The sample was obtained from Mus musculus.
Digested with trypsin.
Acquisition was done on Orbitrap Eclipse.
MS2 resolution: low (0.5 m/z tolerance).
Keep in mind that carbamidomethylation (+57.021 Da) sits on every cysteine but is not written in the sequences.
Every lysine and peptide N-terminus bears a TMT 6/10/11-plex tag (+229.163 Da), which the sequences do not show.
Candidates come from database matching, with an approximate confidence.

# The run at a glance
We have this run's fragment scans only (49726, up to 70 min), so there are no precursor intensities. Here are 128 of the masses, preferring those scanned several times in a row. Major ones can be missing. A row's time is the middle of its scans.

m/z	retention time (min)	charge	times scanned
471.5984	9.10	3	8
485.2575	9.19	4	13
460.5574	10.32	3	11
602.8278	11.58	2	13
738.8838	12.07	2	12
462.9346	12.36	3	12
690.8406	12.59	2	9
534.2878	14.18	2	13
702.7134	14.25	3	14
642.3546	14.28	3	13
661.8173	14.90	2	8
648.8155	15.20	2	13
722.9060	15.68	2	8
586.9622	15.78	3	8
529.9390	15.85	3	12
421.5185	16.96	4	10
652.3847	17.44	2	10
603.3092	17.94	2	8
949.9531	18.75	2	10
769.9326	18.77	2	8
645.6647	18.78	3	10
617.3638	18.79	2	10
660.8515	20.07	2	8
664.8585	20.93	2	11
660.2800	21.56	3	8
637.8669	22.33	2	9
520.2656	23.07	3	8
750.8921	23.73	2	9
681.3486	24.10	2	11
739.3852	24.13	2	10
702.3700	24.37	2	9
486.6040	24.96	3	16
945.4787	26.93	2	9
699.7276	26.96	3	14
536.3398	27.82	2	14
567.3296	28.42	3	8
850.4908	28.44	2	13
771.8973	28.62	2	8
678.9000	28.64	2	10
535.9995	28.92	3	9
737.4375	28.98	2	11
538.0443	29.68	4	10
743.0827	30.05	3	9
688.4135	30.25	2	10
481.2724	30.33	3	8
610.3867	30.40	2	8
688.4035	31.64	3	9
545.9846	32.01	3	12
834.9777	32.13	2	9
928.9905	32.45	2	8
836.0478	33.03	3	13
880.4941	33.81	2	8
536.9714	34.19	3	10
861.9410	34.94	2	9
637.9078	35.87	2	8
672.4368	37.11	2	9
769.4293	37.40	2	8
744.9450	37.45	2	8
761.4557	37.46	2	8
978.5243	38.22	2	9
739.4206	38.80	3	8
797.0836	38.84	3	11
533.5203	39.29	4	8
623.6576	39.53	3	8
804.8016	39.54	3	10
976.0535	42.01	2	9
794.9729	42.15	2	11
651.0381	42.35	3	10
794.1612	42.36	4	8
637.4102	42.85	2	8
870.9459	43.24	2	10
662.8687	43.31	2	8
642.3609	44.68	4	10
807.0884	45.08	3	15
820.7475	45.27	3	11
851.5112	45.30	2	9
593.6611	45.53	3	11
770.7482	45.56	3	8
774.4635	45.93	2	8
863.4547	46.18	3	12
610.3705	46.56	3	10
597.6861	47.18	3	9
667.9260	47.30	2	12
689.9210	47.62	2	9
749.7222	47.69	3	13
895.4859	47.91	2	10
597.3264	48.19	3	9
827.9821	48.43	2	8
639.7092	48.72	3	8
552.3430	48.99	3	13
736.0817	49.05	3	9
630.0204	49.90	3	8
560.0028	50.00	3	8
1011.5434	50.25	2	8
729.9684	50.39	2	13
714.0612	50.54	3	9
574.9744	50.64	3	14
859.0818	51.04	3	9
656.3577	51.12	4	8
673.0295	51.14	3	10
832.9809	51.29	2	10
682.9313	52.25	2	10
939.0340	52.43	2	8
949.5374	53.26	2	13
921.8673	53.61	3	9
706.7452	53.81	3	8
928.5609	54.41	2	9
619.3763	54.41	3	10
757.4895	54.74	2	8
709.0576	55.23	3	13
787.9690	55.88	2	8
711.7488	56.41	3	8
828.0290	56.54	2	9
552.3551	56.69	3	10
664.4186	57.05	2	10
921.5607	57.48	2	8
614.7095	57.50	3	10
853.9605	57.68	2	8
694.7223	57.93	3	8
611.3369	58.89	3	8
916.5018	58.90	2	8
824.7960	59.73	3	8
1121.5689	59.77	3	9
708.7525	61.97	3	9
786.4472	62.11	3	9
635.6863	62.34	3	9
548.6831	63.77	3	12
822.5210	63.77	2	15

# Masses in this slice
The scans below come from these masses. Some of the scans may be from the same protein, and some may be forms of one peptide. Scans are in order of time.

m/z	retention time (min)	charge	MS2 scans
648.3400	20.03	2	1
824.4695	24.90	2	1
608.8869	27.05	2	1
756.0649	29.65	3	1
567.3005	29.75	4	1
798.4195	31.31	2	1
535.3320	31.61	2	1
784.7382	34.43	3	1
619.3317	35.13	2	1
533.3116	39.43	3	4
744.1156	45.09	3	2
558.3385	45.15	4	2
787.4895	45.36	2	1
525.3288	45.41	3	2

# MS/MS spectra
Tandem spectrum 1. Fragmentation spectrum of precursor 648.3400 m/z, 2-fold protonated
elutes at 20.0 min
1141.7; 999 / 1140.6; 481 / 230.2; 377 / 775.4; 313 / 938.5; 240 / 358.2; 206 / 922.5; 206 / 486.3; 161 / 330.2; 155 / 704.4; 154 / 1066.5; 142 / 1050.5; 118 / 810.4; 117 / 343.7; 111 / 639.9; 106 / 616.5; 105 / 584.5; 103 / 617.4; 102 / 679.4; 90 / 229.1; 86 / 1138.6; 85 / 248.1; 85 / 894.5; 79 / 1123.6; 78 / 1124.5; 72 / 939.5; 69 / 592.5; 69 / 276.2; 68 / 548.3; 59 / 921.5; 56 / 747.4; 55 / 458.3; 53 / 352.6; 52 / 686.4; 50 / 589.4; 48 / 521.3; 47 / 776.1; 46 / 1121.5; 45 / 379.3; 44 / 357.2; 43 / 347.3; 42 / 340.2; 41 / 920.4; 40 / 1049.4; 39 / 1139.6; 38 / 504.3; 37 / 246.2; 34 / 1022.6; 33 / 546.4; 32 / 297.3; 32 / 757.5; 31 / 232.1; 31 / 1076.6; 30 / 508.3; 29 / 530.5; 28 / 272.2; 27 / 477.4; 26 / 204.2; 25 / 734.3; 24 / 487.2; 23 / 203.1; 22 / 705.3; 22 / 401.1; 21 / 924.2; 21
Peaks accounted for: 246.2 = y(2); 521.3 = y(4); 679.4 = y(6); 340.2 = y(6)^2+; 810.4 = y(7); 938.5 = y(8); 358.2 = b(1); 486.3 = b(2); 704.4 = b(4); 775.4 = b(5); 922.5 = b(6); 1050.5 = b(7); 1121.5 = b(8); 229.1 = y(2)-NH3; 357.2 = y(3)-NH3; 504.3 = y(4)-NH3; 920.4 = y(8)-H2O; 921.5 = y(8)-NH3; 686.4 = b(4)-H2O; 757.5 = b(5)-H2O; 330.2 = a(1); 458.3 = a(2); 589.4 = a(3); 747.4 = a(5); 894.5 = a(6); 1022.6 = a(7); 487.2 = b(2) isotope; 705.3 = b(4) isotope; 939.5 = y(8) isotope
Call: QQMSAFQAR
P(correct): 0.99

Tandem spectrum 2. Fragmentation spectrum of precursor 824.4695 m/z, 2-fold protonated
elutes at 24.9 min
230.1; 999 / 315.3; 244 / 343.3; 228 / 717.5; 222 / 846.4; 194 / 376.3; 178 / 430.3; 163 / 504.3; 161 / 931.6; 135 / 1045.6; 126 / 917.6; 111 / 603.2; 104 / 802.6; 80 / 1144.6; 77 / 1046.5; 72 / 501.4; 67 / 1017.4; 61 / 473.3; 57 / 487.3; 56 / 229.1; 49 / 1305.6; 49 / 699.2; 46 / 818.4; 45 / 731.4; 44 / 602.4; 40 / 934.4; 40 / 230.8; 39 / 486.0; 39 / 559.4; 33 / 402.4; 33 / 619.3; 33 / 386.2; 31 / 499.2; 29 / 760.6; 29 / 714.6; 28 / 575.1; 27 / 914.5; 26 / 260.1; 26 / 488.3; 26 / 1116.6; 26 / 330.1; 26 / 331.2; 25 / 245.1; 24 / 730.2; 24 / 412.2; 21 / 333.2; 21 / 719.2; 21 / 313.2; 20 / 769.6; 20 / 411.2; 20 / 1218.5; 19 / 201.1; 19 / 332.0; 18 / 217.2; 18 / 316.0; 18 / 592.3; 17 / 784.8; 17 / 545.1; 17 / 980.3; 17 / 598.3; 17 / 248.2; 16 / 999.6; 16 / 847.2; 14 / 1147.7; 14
Peaks accounted for: 376.3 = y(1); 504.3 = y(2); 603.2 = y(3); 731.4 = y(4); 802.6 = y(5); 931.6 = y(6); 1305.6 = y(10); 343.3 = b(1); 430.3 = b(2); 501.4 = b(3); 602.4 = b(4); 717.5 = b(5); 846.4 = b(6); 917.6 = b(7); 1045.6 = b(8); 1144.6 = b(9); 487.3 = y(2)-NH3; 914.5 = y(6)-NH3; 412.2 = b(2)-H2O; 699.2 = b(5)-H2O; 315.3 = a(1); 473.3 = a(3); 818.4 = a(6); 1116.6 = a(9)
Call: ISATDEAQVQK
P(correct): 0.99

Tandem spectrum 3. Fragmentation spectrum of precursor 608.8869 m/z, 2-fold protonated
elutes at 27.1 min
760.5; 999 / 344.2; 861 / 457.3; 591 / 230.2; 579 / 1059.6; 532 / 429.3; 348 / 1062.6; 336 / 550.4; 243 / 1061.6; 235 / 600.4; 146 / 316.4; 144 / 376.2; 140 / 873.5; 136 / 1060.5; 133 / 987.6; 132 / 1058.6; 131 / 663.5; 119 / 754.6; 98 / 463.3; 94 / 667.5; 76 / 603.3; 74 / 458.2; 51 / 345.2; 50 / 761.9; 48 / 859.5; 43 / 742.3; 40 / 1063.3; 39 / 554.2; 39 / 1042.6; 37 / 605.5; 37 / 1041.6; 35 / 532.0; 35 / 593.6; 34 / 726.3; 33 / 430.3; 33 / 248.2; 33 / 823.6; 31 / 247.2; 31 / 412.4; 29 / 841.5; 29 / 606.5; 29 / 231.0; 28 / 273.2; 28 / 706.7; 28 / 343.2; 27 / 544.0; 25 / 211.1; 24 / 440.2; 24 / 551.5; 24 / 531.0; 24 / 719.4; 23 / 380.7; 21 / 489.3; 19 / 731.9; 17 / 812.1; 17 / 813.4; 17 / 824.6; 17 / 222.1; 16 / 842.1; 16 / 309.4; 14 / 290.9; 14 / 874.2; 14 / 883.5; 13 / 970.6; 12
Peaks accounted for: 376.2 = y(1); 463.3 = y(2); 550.4 = y(3); 663.5 = y(4); 760.5 = y(5); 873.5 = y(6); 344.2 = b(1); 457.3 = b(2); 554.2 = b(3); 667.5 = b(4); 754.6 = b(5); 841.5 = b(6); 440.2 = b(2)-NH3; 823.6 = b(6)-H2O; 316.4 = a(1); 429.3 = a(2); 458.2 = b(2) isotope; 551.5 = y(3) isotope
Call: NLPLSSK
P(correct): 0.99

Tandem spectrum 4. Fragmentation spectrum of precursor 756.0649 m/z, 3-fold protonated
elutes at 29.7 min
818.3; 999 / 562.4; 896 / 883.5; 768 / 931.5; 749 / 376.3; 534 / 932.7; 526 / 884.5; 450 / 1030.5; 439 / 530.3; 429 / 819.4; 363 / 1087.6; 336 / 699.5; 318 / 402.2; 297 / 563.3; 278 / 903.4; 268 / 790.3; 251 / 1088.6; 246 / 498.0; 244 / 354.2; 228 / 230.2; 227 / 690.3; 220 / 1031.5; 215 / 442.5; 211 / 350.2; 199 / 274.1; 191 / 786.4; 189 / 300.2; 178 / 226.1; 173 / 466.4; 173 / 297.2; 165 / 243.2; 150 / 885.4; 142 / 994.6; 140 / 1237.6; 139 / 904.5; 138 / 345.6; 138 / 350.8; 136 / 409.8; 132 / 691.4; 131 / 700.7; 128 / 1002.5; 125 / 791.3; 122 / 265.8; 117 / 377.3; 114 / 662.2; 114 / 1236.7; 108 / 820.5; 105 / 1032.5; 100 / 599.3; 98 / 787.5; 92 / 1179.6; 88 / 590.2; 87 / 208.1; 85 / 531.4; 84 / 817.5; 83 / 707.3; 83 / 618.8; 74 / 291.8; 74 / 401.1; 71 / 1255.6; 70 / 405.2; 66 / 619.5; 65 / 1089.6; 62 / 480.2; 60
Peaks accounted for: 376.3 = y(1); 562.4 = y(2); 699.5 = y(3); 350.2 = y(3)^2+; 786.4 = y(4); 883.5 = y(5); 442.5 = y(5)^2+; 1179.6 = y(8); 590.2 = y(8)^2+; 1236.7 = y(9); 618.8 = y(9)^2+; 402.2 = b(2); 530.3 = b(3); 690.3 = b(4); 818.3 = b(5); 931.5 = b(6); 466.4 = b(6)^2+; 1030.5 = b(7); 1087.6 = b(8); 1255.6 = b(10); 994.6 = y(6)-NH3; 1237.6 = b(10)-H2O; 903.4 = a(6); 1002.5 = a(7); 377.3 = y(1) isotope; 531.4 = b(3) isotope; 563.3 = y(2) isotope; 787.5 = y(4) isotope; 819.4 = b(5) isotope; 884.5 = y(5) isotope; 1031.5 = b(7) isotope; 1088.6 = b(8) isotope
Call: GDQCQLVGPAQPSHWK
P(correct): 0.99

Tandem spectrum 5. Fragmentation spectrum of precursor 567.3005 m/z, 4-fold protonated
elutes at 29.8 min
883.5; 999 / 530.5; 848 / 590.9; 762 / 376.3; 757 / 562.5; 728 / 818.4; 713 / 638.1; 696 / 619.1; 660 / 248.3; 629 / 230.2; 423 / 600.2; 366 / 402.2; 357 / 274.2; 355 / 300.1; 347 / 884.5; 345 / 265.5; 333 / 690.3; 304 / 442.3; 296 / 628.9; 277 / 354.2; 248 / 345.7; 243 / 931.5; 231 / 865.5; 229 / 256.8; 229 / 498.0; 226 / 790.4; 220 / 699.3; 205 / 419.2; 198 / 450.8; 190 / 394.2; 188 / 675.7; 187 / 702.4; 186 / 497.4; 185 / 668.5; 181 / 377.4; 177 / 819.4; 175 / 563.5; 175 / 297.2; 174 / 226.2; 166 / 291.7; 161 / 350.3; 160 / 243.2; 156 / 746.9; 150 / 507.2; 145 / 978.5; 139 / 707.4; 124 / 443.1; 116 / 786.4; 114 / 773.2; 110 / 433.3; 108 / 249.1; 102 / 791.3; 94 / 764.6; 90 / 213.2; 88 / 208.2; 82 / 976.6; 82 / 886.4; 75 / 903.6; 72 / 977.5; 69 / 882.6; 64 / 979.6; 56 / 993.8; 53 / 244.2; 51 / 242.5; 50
The same neutral mass as scan 4, at another charge and at about the same time. The peaks in common include scan 4's y(1), y(2), y(3), y(3)^2+, y(4), y(5), y(5)^2+ and y(9)^2+.
Peaks accounted for: 376.3 = y(1); 562.5 = y(2); 699.3 = y(3); 350.3 = y(3)^2+; 786.4 = y(4); 883.5 = y(5); 442.3 = y(5)^2+; 619.1 = y(9)^2+; 668.5 = y(10)^2+; 402.2 = b(2); 690.3 = b(4); 818.4 = b(5); 931.5 = b(6); 865.5 = y(5)-H2O; 790.4 = a(5); 903.6 = a(6); 394.2 = y(8)^3+ or y(4)^2+; 377.4 = y(1) isotope; 563.5 = y(2) isotope; 819.4 = b(5) isotope; 884.5 = y(5) isotope
Call: GDQCQLVGPAQPSHWK
P(correct): 0.99

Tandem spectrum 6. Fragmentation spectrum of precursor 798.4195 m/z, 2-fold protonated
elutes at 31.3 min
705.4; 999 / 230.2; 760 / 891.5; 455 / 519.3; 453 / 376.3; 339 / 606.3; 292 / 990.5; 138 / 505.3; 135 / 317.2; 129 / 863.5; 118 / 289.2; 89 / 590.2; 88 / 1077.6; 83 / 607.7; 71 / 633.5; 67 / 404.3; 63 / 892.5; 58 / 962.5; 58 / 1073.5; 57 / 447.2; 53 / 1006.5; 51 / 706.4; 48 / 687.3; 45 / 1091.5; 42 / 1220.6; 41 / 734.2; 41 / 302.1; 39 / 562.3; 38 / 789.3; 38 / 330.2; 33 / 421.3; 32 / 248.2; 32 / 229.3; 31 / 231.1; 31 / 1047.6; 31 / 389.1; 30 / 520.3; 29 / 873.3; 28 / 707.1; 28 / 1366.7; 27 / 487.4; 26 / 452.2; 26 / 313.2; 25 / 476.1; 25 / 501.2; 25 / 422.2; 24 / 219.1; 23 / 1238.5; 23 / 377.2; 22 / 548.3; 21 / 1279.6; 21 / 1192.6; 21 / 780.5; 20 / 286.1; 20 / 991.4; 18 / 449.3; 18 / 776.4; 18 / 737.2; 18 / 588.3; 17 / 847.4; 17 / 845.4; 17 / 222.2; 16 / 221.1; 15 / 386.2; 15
Peaks accounted for: 376.3 = y(1); 505.3 = y(2); 606.3 = y(3); 891.5 = y(5); 1006.5 = y(6); 1077.6 = y(7); 1279.6 = y(9); 317.2 = b(1); 404.3 = b(2); 519.3 = b(3); 590.2 = b(4); 990.5 = b(7); 1091.5 = b(8); 1220.6 = b(9); 487.4 = y(2)-H2O; 588.3 = y(3)-H2O; 386.2 = b(2)-H2O; 501.2 = b(3)-H2O; 687.3 = b(5)-H2O; 873.3 = b(6)-H2O; 1073.5 = b(8)-H2O; 289.2 = a(1); 562.3 = a(4); 863.5 = a(6); 962.5 = a(7); 705.4 = b(5) or y(4); 377.2 = y(1) isotope; 520.3 = b(3) isotope; 892.5 = y(5) isotope; 991.4 = b(7) isotope
Call: SSDADWVTEK
P(correct): 0.99

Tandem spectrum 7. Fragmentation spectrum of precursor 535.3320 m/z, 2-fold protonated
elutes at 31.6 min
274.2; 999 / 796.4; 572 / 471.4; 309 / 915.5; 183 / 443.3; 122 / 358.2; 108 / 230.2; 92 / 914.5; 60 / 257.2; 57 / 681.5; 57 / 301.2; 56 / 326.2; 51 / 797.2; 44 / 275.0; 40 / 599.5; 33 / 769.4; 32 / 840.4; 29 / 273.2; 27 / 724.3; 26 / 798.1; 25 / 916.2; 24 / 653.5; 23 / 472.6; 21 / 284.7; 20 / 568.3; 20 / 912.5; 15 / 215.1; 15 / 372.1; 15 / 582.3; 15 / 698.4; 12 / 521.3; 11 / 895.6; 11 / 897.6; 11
Peaks accounted for: 274.2 = y(2); 599.5 = y(5); 769.4 = y(7); 301.2 = b(1); 358.2 = b(2); 471.4 = b(3); 568.3 = b(4); 681.5 = b(5); 796.4 = b(6); 895.6 = b(7); 257.2 = y(2)-NH3; 582.3 = y(5)-NH3; 273.2 = a(1); 443.3 = a(3); 653.5 = a(5)
Call: AGLPIDVR
P(correct): 0.99

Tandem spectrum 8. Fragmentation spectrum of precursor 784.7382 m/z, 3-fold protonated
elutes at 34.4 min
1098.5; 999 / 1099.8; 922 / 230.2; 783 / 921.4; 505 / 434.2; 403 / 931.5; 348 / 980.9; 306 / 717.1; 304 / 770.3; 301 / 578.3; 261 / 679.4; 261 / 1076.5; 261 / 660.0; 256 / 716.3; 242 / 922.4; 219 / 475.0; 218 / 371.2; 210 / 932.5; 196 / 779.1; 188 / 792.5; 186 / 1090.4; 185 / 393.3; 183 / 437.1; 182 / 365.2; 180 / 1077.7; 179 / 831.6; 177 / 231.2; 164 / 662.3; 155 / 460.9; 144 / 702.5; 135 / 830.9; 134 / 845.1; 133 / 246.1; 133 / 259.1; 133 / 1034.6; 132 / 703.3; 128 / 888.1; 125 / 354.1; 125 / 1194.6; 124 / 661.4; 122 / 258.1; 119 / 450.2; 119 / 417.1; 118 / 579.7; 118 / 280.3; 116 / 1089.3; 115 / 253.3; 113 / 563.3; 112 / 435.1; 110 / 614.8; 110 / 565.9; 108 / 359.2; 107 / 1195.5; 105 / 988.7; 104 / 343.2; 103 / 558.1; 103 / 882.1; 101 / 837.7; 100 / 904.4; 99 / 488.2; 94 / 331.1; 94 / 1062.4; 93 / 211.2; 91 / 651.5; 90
Peaks accounted for: 434.2 = y(4); 563.3 = y(5); 921.4 = y(8); 1034.6 = y(9); 1194.6 = y(10); 837.7 = y(14)^2+; 888.1 = y(15)^2+; 980.9 = y(17)^2+; 393.3 = b(1); 450.2 = b(2); 578.3 = b(3); 679.4 = b(4); 792.5 = b(5); 475.0 = b(6)^2+; 660.0 = b(9)^2+; 845.1 = b(12)^2+; 988.7 = b(15)^2+; 359.2 = y(3)-H2O; 904.4 = y(8)-NH3; 661.4 = b(4)-H2O; 662.3 = b(4)-NH3; 931.5 = b(6)-NH3; 365.2 = a(1); 435.1 = y(4) isotope; 922.4 = y(8) isotope; 932.5 = b(6)-NH3 isotope; 1195.5 = y(10) isotope
Call: YGQTLRPICLPCTEGTTR
P(correct): 0.99

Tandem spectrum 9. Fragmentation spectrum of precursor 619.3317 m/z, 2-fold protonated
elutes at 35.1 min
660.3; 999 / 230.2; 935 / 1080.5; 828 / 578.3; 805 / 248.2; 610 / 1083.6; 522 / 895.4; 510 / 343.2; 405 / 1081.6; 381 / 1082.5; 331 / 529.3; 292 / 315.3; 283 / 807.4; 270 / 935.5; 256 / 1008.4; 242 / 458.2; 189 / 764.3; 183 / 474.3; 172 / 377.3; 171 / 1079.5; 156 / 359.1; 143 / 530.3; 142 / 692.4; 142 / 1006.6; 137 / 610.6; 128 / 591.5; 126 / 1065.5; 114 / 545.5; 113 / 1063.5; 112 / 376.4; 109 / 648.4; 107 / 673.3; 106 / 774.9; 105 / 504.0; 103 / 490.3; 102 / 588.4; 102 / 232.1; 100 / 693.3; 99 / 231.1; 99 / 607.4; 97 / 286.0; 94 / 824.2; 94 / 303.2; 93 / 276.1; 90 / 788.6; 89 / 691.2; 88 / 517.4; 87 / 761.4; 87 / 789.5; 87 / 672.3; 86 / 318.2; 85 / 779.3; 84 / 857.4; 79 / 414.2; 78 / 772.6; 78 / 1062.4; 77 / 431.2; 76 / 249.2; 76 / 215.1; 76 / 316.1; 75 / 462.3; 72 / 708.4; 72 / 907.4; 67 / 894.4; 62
Peaks accounted for: 232.1 = y(2); 303.2 = y(3); 431.2 = y(4); 578.3 = y(5); 693.3 = y(6); 764.3 = y(7); 895.4 = y(8); 343.2 = b(1); 474.3 = b(2); 545.5 = b(3); 660.3 = b(4); 807.4 = b(5); 935.5 = b(6); 1006.6 = b(7); 1063.5 = b(8); 215.1 = y(2)-NH3; 414.2 = y(4)-NH3; 315.3 = a(1); 517.4 = a(3); 907.4 = a(6); 610.6 = prec-H2O^2+
Call: LMADFQAGR
P(correct): 0.99

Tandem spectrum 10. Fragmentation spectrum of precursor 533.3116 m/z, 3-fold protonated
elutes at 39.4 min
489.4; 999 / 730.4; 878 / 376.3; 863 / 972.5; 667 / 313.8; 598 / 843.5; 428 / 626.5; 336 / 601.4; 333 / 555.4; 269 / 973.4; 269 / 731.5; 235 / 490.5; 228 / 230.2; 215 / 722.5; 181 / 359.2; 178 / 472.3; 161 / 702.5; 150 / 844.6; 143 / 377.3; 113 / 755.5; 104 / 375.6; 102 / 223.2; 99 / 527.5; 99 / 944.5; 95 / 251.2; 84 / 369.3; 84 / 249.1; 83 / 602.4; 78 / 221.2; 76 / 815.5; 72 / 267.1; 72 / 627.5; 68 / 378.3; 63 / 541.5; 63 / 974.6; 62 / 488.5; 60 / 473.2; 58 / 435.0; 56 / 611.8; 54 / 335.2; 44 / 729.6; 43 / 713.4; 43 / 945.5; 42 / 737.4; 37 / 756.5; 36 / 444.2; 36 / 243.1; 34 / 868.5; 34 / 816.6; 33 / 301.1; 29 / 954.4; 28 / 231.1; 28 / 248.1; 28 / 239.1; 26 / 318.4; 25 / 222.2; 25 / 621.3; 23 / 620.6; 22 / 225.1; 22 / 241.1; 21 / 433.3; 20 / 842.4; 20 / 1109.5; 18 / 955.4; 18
Peaks accounted for: 376.3 = y(1); 489.4 = y(2); 626.5 = y(3); 313.8 = y(3)^2+; 755.5 = y(4); 868.5 = y(5); 435.0 = y(5)^2+; 620.6 = y(8)^2+; 359.2 = b(1); 472.3 = b(2); 601.4 = b(3); 730.4 = b(4); 843.5 = b(5); 972.5 = b(6); 1109.5 = b(7); 555.4 = b(7)^2+; 369.3 = y(4)-H2O^2+; 944.5 = a(6); 527.5 = prec-H2O^3+; 377.3 = y(1) isotope; 473.2 = b(2) isotope; 490.5 = y(2) isotope; 602.4 = b(3) isotope; 627.5 = y(3) isotope; 731.5 = b(4) isotope; 756.5 = y(4) isotope; 844.6 = b(5) isotope; 973.4 = b(6) isotope
Call: ELEELEHLK
P(correct): 0.99

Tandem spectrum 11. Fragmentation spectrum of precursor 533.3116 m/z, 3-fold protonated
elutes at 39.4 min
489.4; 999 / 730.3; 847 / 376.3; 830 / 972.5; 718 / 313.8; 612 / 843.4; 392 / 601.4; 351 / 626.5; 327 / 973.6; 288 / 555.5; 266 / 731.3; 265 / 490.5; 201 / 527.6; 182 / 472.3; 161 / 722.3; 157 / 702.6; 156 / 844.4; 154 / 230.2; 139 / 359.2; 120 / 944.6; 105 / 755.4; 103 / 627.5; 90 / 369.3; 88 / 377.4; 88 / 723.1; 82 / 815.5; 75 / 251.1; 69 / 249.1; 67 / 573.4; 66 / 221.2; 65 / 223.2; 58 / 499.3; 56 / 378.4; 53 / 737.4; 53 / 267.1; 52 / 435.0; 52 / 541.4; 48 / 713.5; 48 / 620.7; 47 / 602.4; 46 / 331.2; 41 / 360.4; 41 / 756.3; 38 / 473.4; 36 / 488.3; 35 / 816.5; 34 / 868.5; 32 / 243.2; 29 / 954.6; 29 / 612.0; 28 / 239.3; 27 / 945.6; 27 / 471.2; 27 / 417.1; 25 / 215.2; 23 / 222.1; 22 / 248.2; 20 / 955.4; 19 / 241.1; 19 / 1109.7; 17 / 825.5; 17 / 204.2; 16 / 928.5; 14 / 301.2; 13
The same precursor as scan 10 and at about the same time. Recurring here: scan 10's y(1), y(2), y(3), y(3)^2+, y(4), y(5), y(5)^2+ and y(8)^2+.
Peaks accounted for: 376.3 = y(1); 489.4 = y(2); 626.5 = y(3); 313.8 = y(3)^2+; 755.4 = y(4); 868.5 = y(5); 435.0 = y(5)^2+; 499.3 = y(6)^2+; 620.7 = y(8)^2+; 359.2 = b(1); 472.3 = b(2); 601.4 = b(3); 730.3 = b(4); 843.4 = b(5); 972.5 = b(6); 1109.7 = b(7); 555.5 = b(7)^2+; 737.4 = y(4)-H2O; 369.3 = y(4)-H2O^2+; 954.6 = b(6)-H2O; 331.2 = a(1); 573.4 = a(3); 527.6 = prec-H2O^3+; 360.4 = b(1) isotope; 377.4 = y(1) isotope; 473.4 = b(2) isotope; 490.5 = y(2) isotope; 602.4 = b(3) isotope; 627.5 = y(3) isotope; 731.3 = b(4) isotope; 756.3 = y(4) isotope; 844.4 = b(5) isotope; 955.4 = b(6)-H2O isotope; 973.6 = b(6) isotope
Call: ELEELEHLK
P(correct): 0.99

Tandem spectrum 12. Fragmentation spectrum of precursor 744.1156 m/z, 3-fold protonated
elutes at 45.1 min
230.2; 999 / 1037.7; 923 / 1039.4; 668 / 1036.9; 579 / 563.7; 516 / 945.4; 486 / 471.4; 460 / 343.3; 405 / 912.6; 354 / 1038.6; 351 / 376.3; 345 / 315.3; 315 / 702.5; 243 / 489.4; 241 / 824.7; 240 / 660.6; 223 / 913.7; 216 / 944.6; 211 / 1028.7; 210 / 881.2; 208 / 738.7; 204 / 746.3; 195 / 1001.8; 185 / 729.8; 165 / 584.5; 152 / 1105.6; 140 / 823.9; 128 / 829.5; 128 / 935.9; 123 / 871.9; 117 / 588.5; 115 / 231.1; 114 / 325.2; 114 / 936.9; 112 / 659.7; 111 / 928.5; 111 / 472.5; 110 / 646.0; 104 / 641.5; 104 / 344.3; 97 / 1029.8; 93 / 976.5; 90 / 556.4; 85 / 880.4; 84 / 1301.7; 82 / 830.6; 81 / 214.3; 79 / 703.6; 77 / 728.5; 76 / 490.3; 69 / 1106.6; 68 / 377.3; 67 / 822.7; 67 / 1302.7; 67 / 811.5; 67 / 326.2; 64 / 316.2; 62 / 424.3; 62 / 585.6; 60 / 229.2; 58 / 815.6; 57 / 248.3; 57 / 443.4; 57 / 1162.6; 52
Peaks accounted for: 376.3 = y(1); 489.4 = y(2); 588.5 = y(3); 702.5 = y(4); 815.6 = y(5); 912.6 = y(6); 563.7 = y(8)^2+; 823.9 = y(13)^2+; 880.4 = y(14)^2+; 944.6 = y(15)^2+; 343.3 = b(1); 471.4 = b(2); 584.5 = b(3); 641.5 = b(4); 728.5 = b(5); 829.5 = b(6); 976.5 = b(7); 1105.6 = b(8); 1162.6 = b(9); 659.7 = b(10)^2+; 928.5 = b(15)^2+; 811.5 = b(6)-H2O; 315.3 = a(1); 443.4 = a(2); 556.4 = a(3); 377.3 = y(1) isotope; 472.5 = b(2) isotope; 490.3 = y(2) isotope; 585.6 = b(3) isotope; 703.6 = y(4) isotope; 830.6 = b(6) isotope; 913.7 = y(6) isotope; 1106.6 = b(8) isotope
Call: IQIGSTFEGRPINVLK
P(correct): 0.99

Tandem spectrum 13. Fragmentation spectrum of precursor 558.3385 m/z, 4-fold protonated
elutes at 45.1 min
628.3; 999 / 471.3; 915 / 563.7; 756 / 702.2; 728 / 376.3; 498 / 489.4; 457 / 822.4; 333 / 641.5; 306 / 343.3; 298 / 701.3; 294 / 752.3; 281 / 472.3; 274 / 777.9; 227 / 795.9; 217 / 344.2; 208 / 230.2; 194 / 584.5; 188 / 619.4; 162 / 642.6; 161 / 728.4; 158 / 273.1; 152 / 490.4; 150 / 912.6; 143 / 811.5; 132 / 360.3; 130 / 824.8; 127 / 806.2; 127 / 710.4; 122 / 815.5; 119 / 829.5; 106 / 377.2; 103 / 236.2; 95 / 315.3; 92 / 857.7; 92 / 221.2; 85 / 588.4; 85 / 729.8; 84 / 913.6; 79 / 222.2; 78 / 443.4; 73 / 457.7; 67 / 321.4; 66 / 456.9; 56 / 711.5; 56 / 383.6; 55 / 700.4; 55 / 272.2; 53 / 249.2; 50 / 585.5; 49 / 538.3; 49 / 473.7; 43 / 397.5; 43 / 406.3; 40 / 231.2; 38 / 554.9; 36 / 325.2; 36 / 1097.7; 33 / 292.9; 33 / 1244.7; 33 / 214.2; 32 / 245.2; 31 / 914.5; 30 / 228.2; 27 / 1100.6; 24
Same neutral mass as scan 12, at another charge and at about the same time. Recurring here: scan 12's b(5), b(6), y(1), y(2), y(3), y(5), y(6) and y(8)^2+.
Peaks accounted for: 376.3 = y(1); 489.4 = y(2); 245.2 = y(2)^2+; 588.4 = y(3); 815.5 = y(5); 912.6 = y(6); 456.9 = y(6)^2+; 563.7 = y(8)^2+; 628.3 = y(9)^2+; 701.3 = y(10)^2+; 752.3 = y(11)^2+; 795.9 = y(12)^2+; 343.3 = b(1); 471.3 = b(2); 584.5 = b(3); 641.5 = b(4); 728.4 = b(5); 829.5 = b(6); 822.4 = b(13)^2+; 710.4 = b(5)-H2O; 811.5 = b(6)-H2O; 315.3 = a(1); 443.4 = a(2); 236.2 = b(2)^2+ or y(2)-H2O^2+; 377.2 = y(1) isotope; 490.4 = y(2) isotope; 585.5 = b(3) isotope; 642.6 = b(4) isotope; 913.6 = y(6) isotope
Call: IQIGSTFEGRPINVLK
P(correct): 0.99

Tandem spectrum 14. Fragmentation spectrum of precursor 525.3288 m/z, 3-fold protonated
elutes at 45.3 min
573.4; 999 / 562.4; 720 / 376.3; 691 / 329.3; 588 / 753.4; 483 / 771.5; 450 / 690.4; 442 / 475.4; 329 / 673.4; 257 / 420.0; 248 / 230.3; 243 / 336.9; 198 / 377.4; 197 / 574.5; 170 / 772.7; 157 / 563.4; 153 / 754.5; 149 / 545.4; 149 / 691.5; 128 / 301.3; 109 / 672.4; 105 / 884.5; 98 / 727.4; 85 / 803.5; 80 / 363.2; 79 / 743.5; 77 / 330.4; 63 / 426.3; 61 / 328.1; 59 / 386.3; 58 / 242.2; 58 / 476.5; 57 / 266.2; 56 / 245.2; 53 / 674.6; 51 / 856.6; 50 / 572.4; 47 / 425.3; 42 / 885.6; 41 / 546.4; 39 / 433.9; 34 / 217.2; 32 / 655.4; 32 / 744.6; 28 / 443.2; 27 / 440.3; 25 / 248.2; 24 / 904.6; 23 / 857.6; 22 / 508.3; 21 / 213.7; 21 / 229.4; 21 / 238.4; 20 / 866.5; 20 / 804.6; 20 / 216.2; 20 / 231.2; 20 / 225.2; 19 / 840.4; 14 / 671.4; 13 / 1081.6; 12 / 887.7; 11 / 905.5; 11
Peaks accounted for: 376.3 = y(1); 475.4 = y(2); 238.4 = y(2)^2+; 562.4 = y(3); 690.4 = y(4); 803.5 = y(5); 904.6 = y(6); 329.3 = b(1); 426.3 = b(2); 573.4 = b(3); 771.5 = b(5); 386.3 = b(5)^2+; 884.5 = b(6); 672.4 = y(4)-H2O; 673.4 = y(4)-NH3; 866.5 = b(6)-H2O; 433.9 = b(6)-H2O^2+; 301.3 = a(1); 545.4 = a(3) or y(3)-NH3; 377.4 = y(1) isotope; 476.5 = y(2) isotope; 563.4 = y(3) isotope; 574.5 = b(3) isotope; 674.6 = y(4)-NH3 isotope; 691.5 = y(4) isotope; 772.7 = b(5) isotope; 804.6 = y(5) isotope; 885.6 = b(6) isotope; 905.5 = y(6) isotope
Call: VPFPTIQSVK
P(correct): 0.99

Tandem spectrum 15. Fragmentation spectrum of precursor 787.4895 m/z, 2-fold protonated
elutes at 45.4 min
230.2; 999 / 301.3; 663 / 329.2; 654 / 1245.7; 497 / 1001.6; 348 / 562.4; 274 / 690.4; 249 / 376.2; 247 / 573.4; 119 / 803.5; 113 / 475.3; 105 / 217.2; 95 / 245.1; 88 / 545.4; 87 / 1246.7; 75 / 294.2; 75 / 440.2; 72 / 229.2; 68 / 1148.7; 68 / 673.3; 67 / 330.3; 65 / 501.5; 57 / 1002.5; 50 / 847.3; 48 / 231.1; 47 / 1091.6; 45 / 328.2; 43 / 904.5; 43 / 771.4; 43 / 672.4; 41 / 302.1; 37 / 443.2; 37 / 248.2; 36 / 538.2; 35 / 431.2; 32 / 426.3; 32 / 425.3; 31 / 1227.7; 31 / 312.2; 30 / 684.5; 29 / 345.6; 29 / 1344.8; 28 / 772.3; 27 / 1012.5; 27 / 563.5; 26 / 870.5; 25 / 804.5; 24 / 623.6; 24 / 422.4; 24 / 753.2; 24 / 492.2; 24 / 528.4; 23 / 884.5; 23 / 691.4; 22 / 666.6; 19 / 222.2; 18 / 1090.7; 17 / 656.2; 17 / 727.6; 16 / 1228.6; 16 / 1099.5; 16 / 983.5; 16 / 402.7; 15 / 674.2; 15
Same neutral mass as scan 14, at another charge and at about the same time. The peaks in common include scan 14's b(5), b(6), y(1), y(2), y(3), y(4), y(5) and y(6).
Peaks accounted for: 376.2 = y(1); 475.3 = y(2); 562.4 = y(3); 690.4 = y(4); 803.5 = y(5); 904.5 = y(6); 1001.6 = y(7); 501.5 = y(7)^2+; 1148.7 = y(8); 1245.7 = y(9); 623.6 = y(9)^2+; 329.2 = b(1); 426.3 = b(2); 573.4 = b(3); 771.4 = b(5); 884.5 = b(6); 1012.5 = b(7); 1099.5 = b(8); 672.4 = y(4)-H2O; 673.3 = y(4)-NH3; 1227.7 = y(9)-H2O; 301.3 = a(1); 545.4 = a(3) or y(3)-NH3; 563.5 = y(3) isotope; 674.2 = y(4)-NH3 isotope; 691.4 = y(4) isotope; 772.3 = b(5) isotope; 804.5 = y(5) isotope; 1002.5 = y(7) isotope; 1246.7 = y(9) isotope
Call: VPFPTIQSVK
P(correct): 0.99

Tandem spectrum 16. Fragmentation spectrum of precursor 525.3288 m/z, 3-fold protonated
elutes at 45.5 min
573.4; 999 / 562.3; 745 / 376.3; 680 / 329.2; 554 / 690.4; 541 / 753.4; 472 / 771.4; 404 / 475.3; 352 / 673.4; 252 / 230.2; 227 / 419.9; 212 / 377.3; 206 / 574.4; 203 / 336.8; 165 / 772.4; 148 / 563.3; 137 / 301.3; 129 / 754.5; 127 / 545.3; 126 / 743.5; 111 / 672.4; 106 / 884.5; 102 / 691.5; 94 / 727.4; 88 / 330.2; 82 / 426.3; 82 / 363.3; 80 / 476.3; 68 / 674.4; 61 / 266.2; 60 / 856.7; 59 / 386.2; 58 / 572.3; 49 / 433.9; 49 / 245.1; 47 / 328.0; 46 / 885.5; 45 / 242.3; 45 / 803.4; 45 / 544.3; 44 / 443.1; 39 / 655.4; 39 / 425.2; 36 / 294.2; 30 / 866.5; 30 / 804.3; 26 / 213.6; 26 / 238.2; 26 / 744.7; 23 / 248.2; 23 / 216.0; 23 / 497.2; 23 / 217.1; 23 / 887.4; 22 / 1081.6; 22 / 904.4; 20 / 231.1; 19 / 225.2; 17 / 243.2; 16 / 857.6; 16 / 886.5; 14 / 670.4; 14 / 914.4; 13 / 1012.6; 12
Same precursor as scan 14 and at about the same time. The peaks in common include that scan's b(5)^2+, b(6), y(1), y(2), y(2)^2+, y(3), y(4) and y(5).
Peaks accounted for: 376.3 = y(1); 475.3 = y(2); 238.2 = y(2)^2+; 562.3 = y(3); 690.4 = y(4); 803.4 = y(5); 329.2 = b(1); 426.3 = b(2); 573.4 = b(3); 670.4 = b(4); 771.4 = b(5); 386.2 = b(5)^2+; 884.5 = b(6); 1012.6 = b(7); 544.3 = y(3)-H2O; 672.4 = y(4)-H2O; 673.4 = y(4)-NH3; 753.4 = b(5)-H2O; 866.5 = b(6)-H2O; 433.9 = b(6)-H2O^2+; 1081.6 = b(8)-H2O; 301.3 = a(1); 743.5 = a(5); 545.3 = a(3) or y(3)-NH3; 377.3 = y(1) isotope; 476.3 = y(2) isotope; 563.3 = y(3) isotope; 574.4 = b(3) isotope; 674.4 = y(4)-NH3 isotope; 691.5 = y(4) isotope; 754.5 = b(5)-H2O isotope; 772.4 = b(5) isotope; 804.3 = y(5) isotope; 885.5 = b(6) isotope
Call: VPFPTIQSVK
P(correct): 0.99

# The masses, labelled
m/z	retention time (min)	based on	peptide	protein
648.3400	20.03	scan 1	QQMSAFQAR	Cpa1
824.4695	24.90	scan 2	ISATDEAQVQK	Cpa1
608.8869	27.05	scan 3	NLPLSSK	Itgb5
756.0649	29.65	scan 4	GDQCQLVGPAQPSHWK	Plec
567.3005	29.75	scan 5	GDQCQLVGPAQPSHWK	Plec
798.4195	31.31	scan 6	SSDADWVTEK	Cfb
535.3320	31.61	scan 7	AGLPIDVR	Cpa1
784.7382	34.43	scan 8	YGQTLRPICLPCTEGTTR	Cfb
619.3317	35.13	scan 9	LMADFQAGR	Plec
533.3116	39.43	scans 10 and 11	ELEELEHLK	Cpa1
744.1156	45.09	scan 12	IQIGSTFEGRPINVLK	Cpa1
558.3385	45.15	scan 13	IQIGSTFEGRPINVLK	Cpa1
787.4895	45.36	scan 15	VPFPTIQSVK	Cpa1
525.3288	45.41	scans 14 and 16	VPFPTIQSVK	Cpa1

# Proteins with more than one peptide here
- Scans 1, 2, 7, 10, 11, 12, 13, 14, 15 and 16: 6 peptides of Carboxypeptidase A1 (Cpa1, Q7TPZ8). These scans cover residues 28-38, 41-49, 59-76, 102-110 and 146-161 of its 419 residues.
- Scans 4, 5 and 9: 2 peptides of Plectin (Plec, Q9QXS1). These scans cover residues 970-985 and 3748-3756 of its 4691 residues.
- Scans 6 and 8: 2 peptides of Complement factor B (Cfb, P04186). These scans cover residues 326-335 and 585-602 of its 761 residues.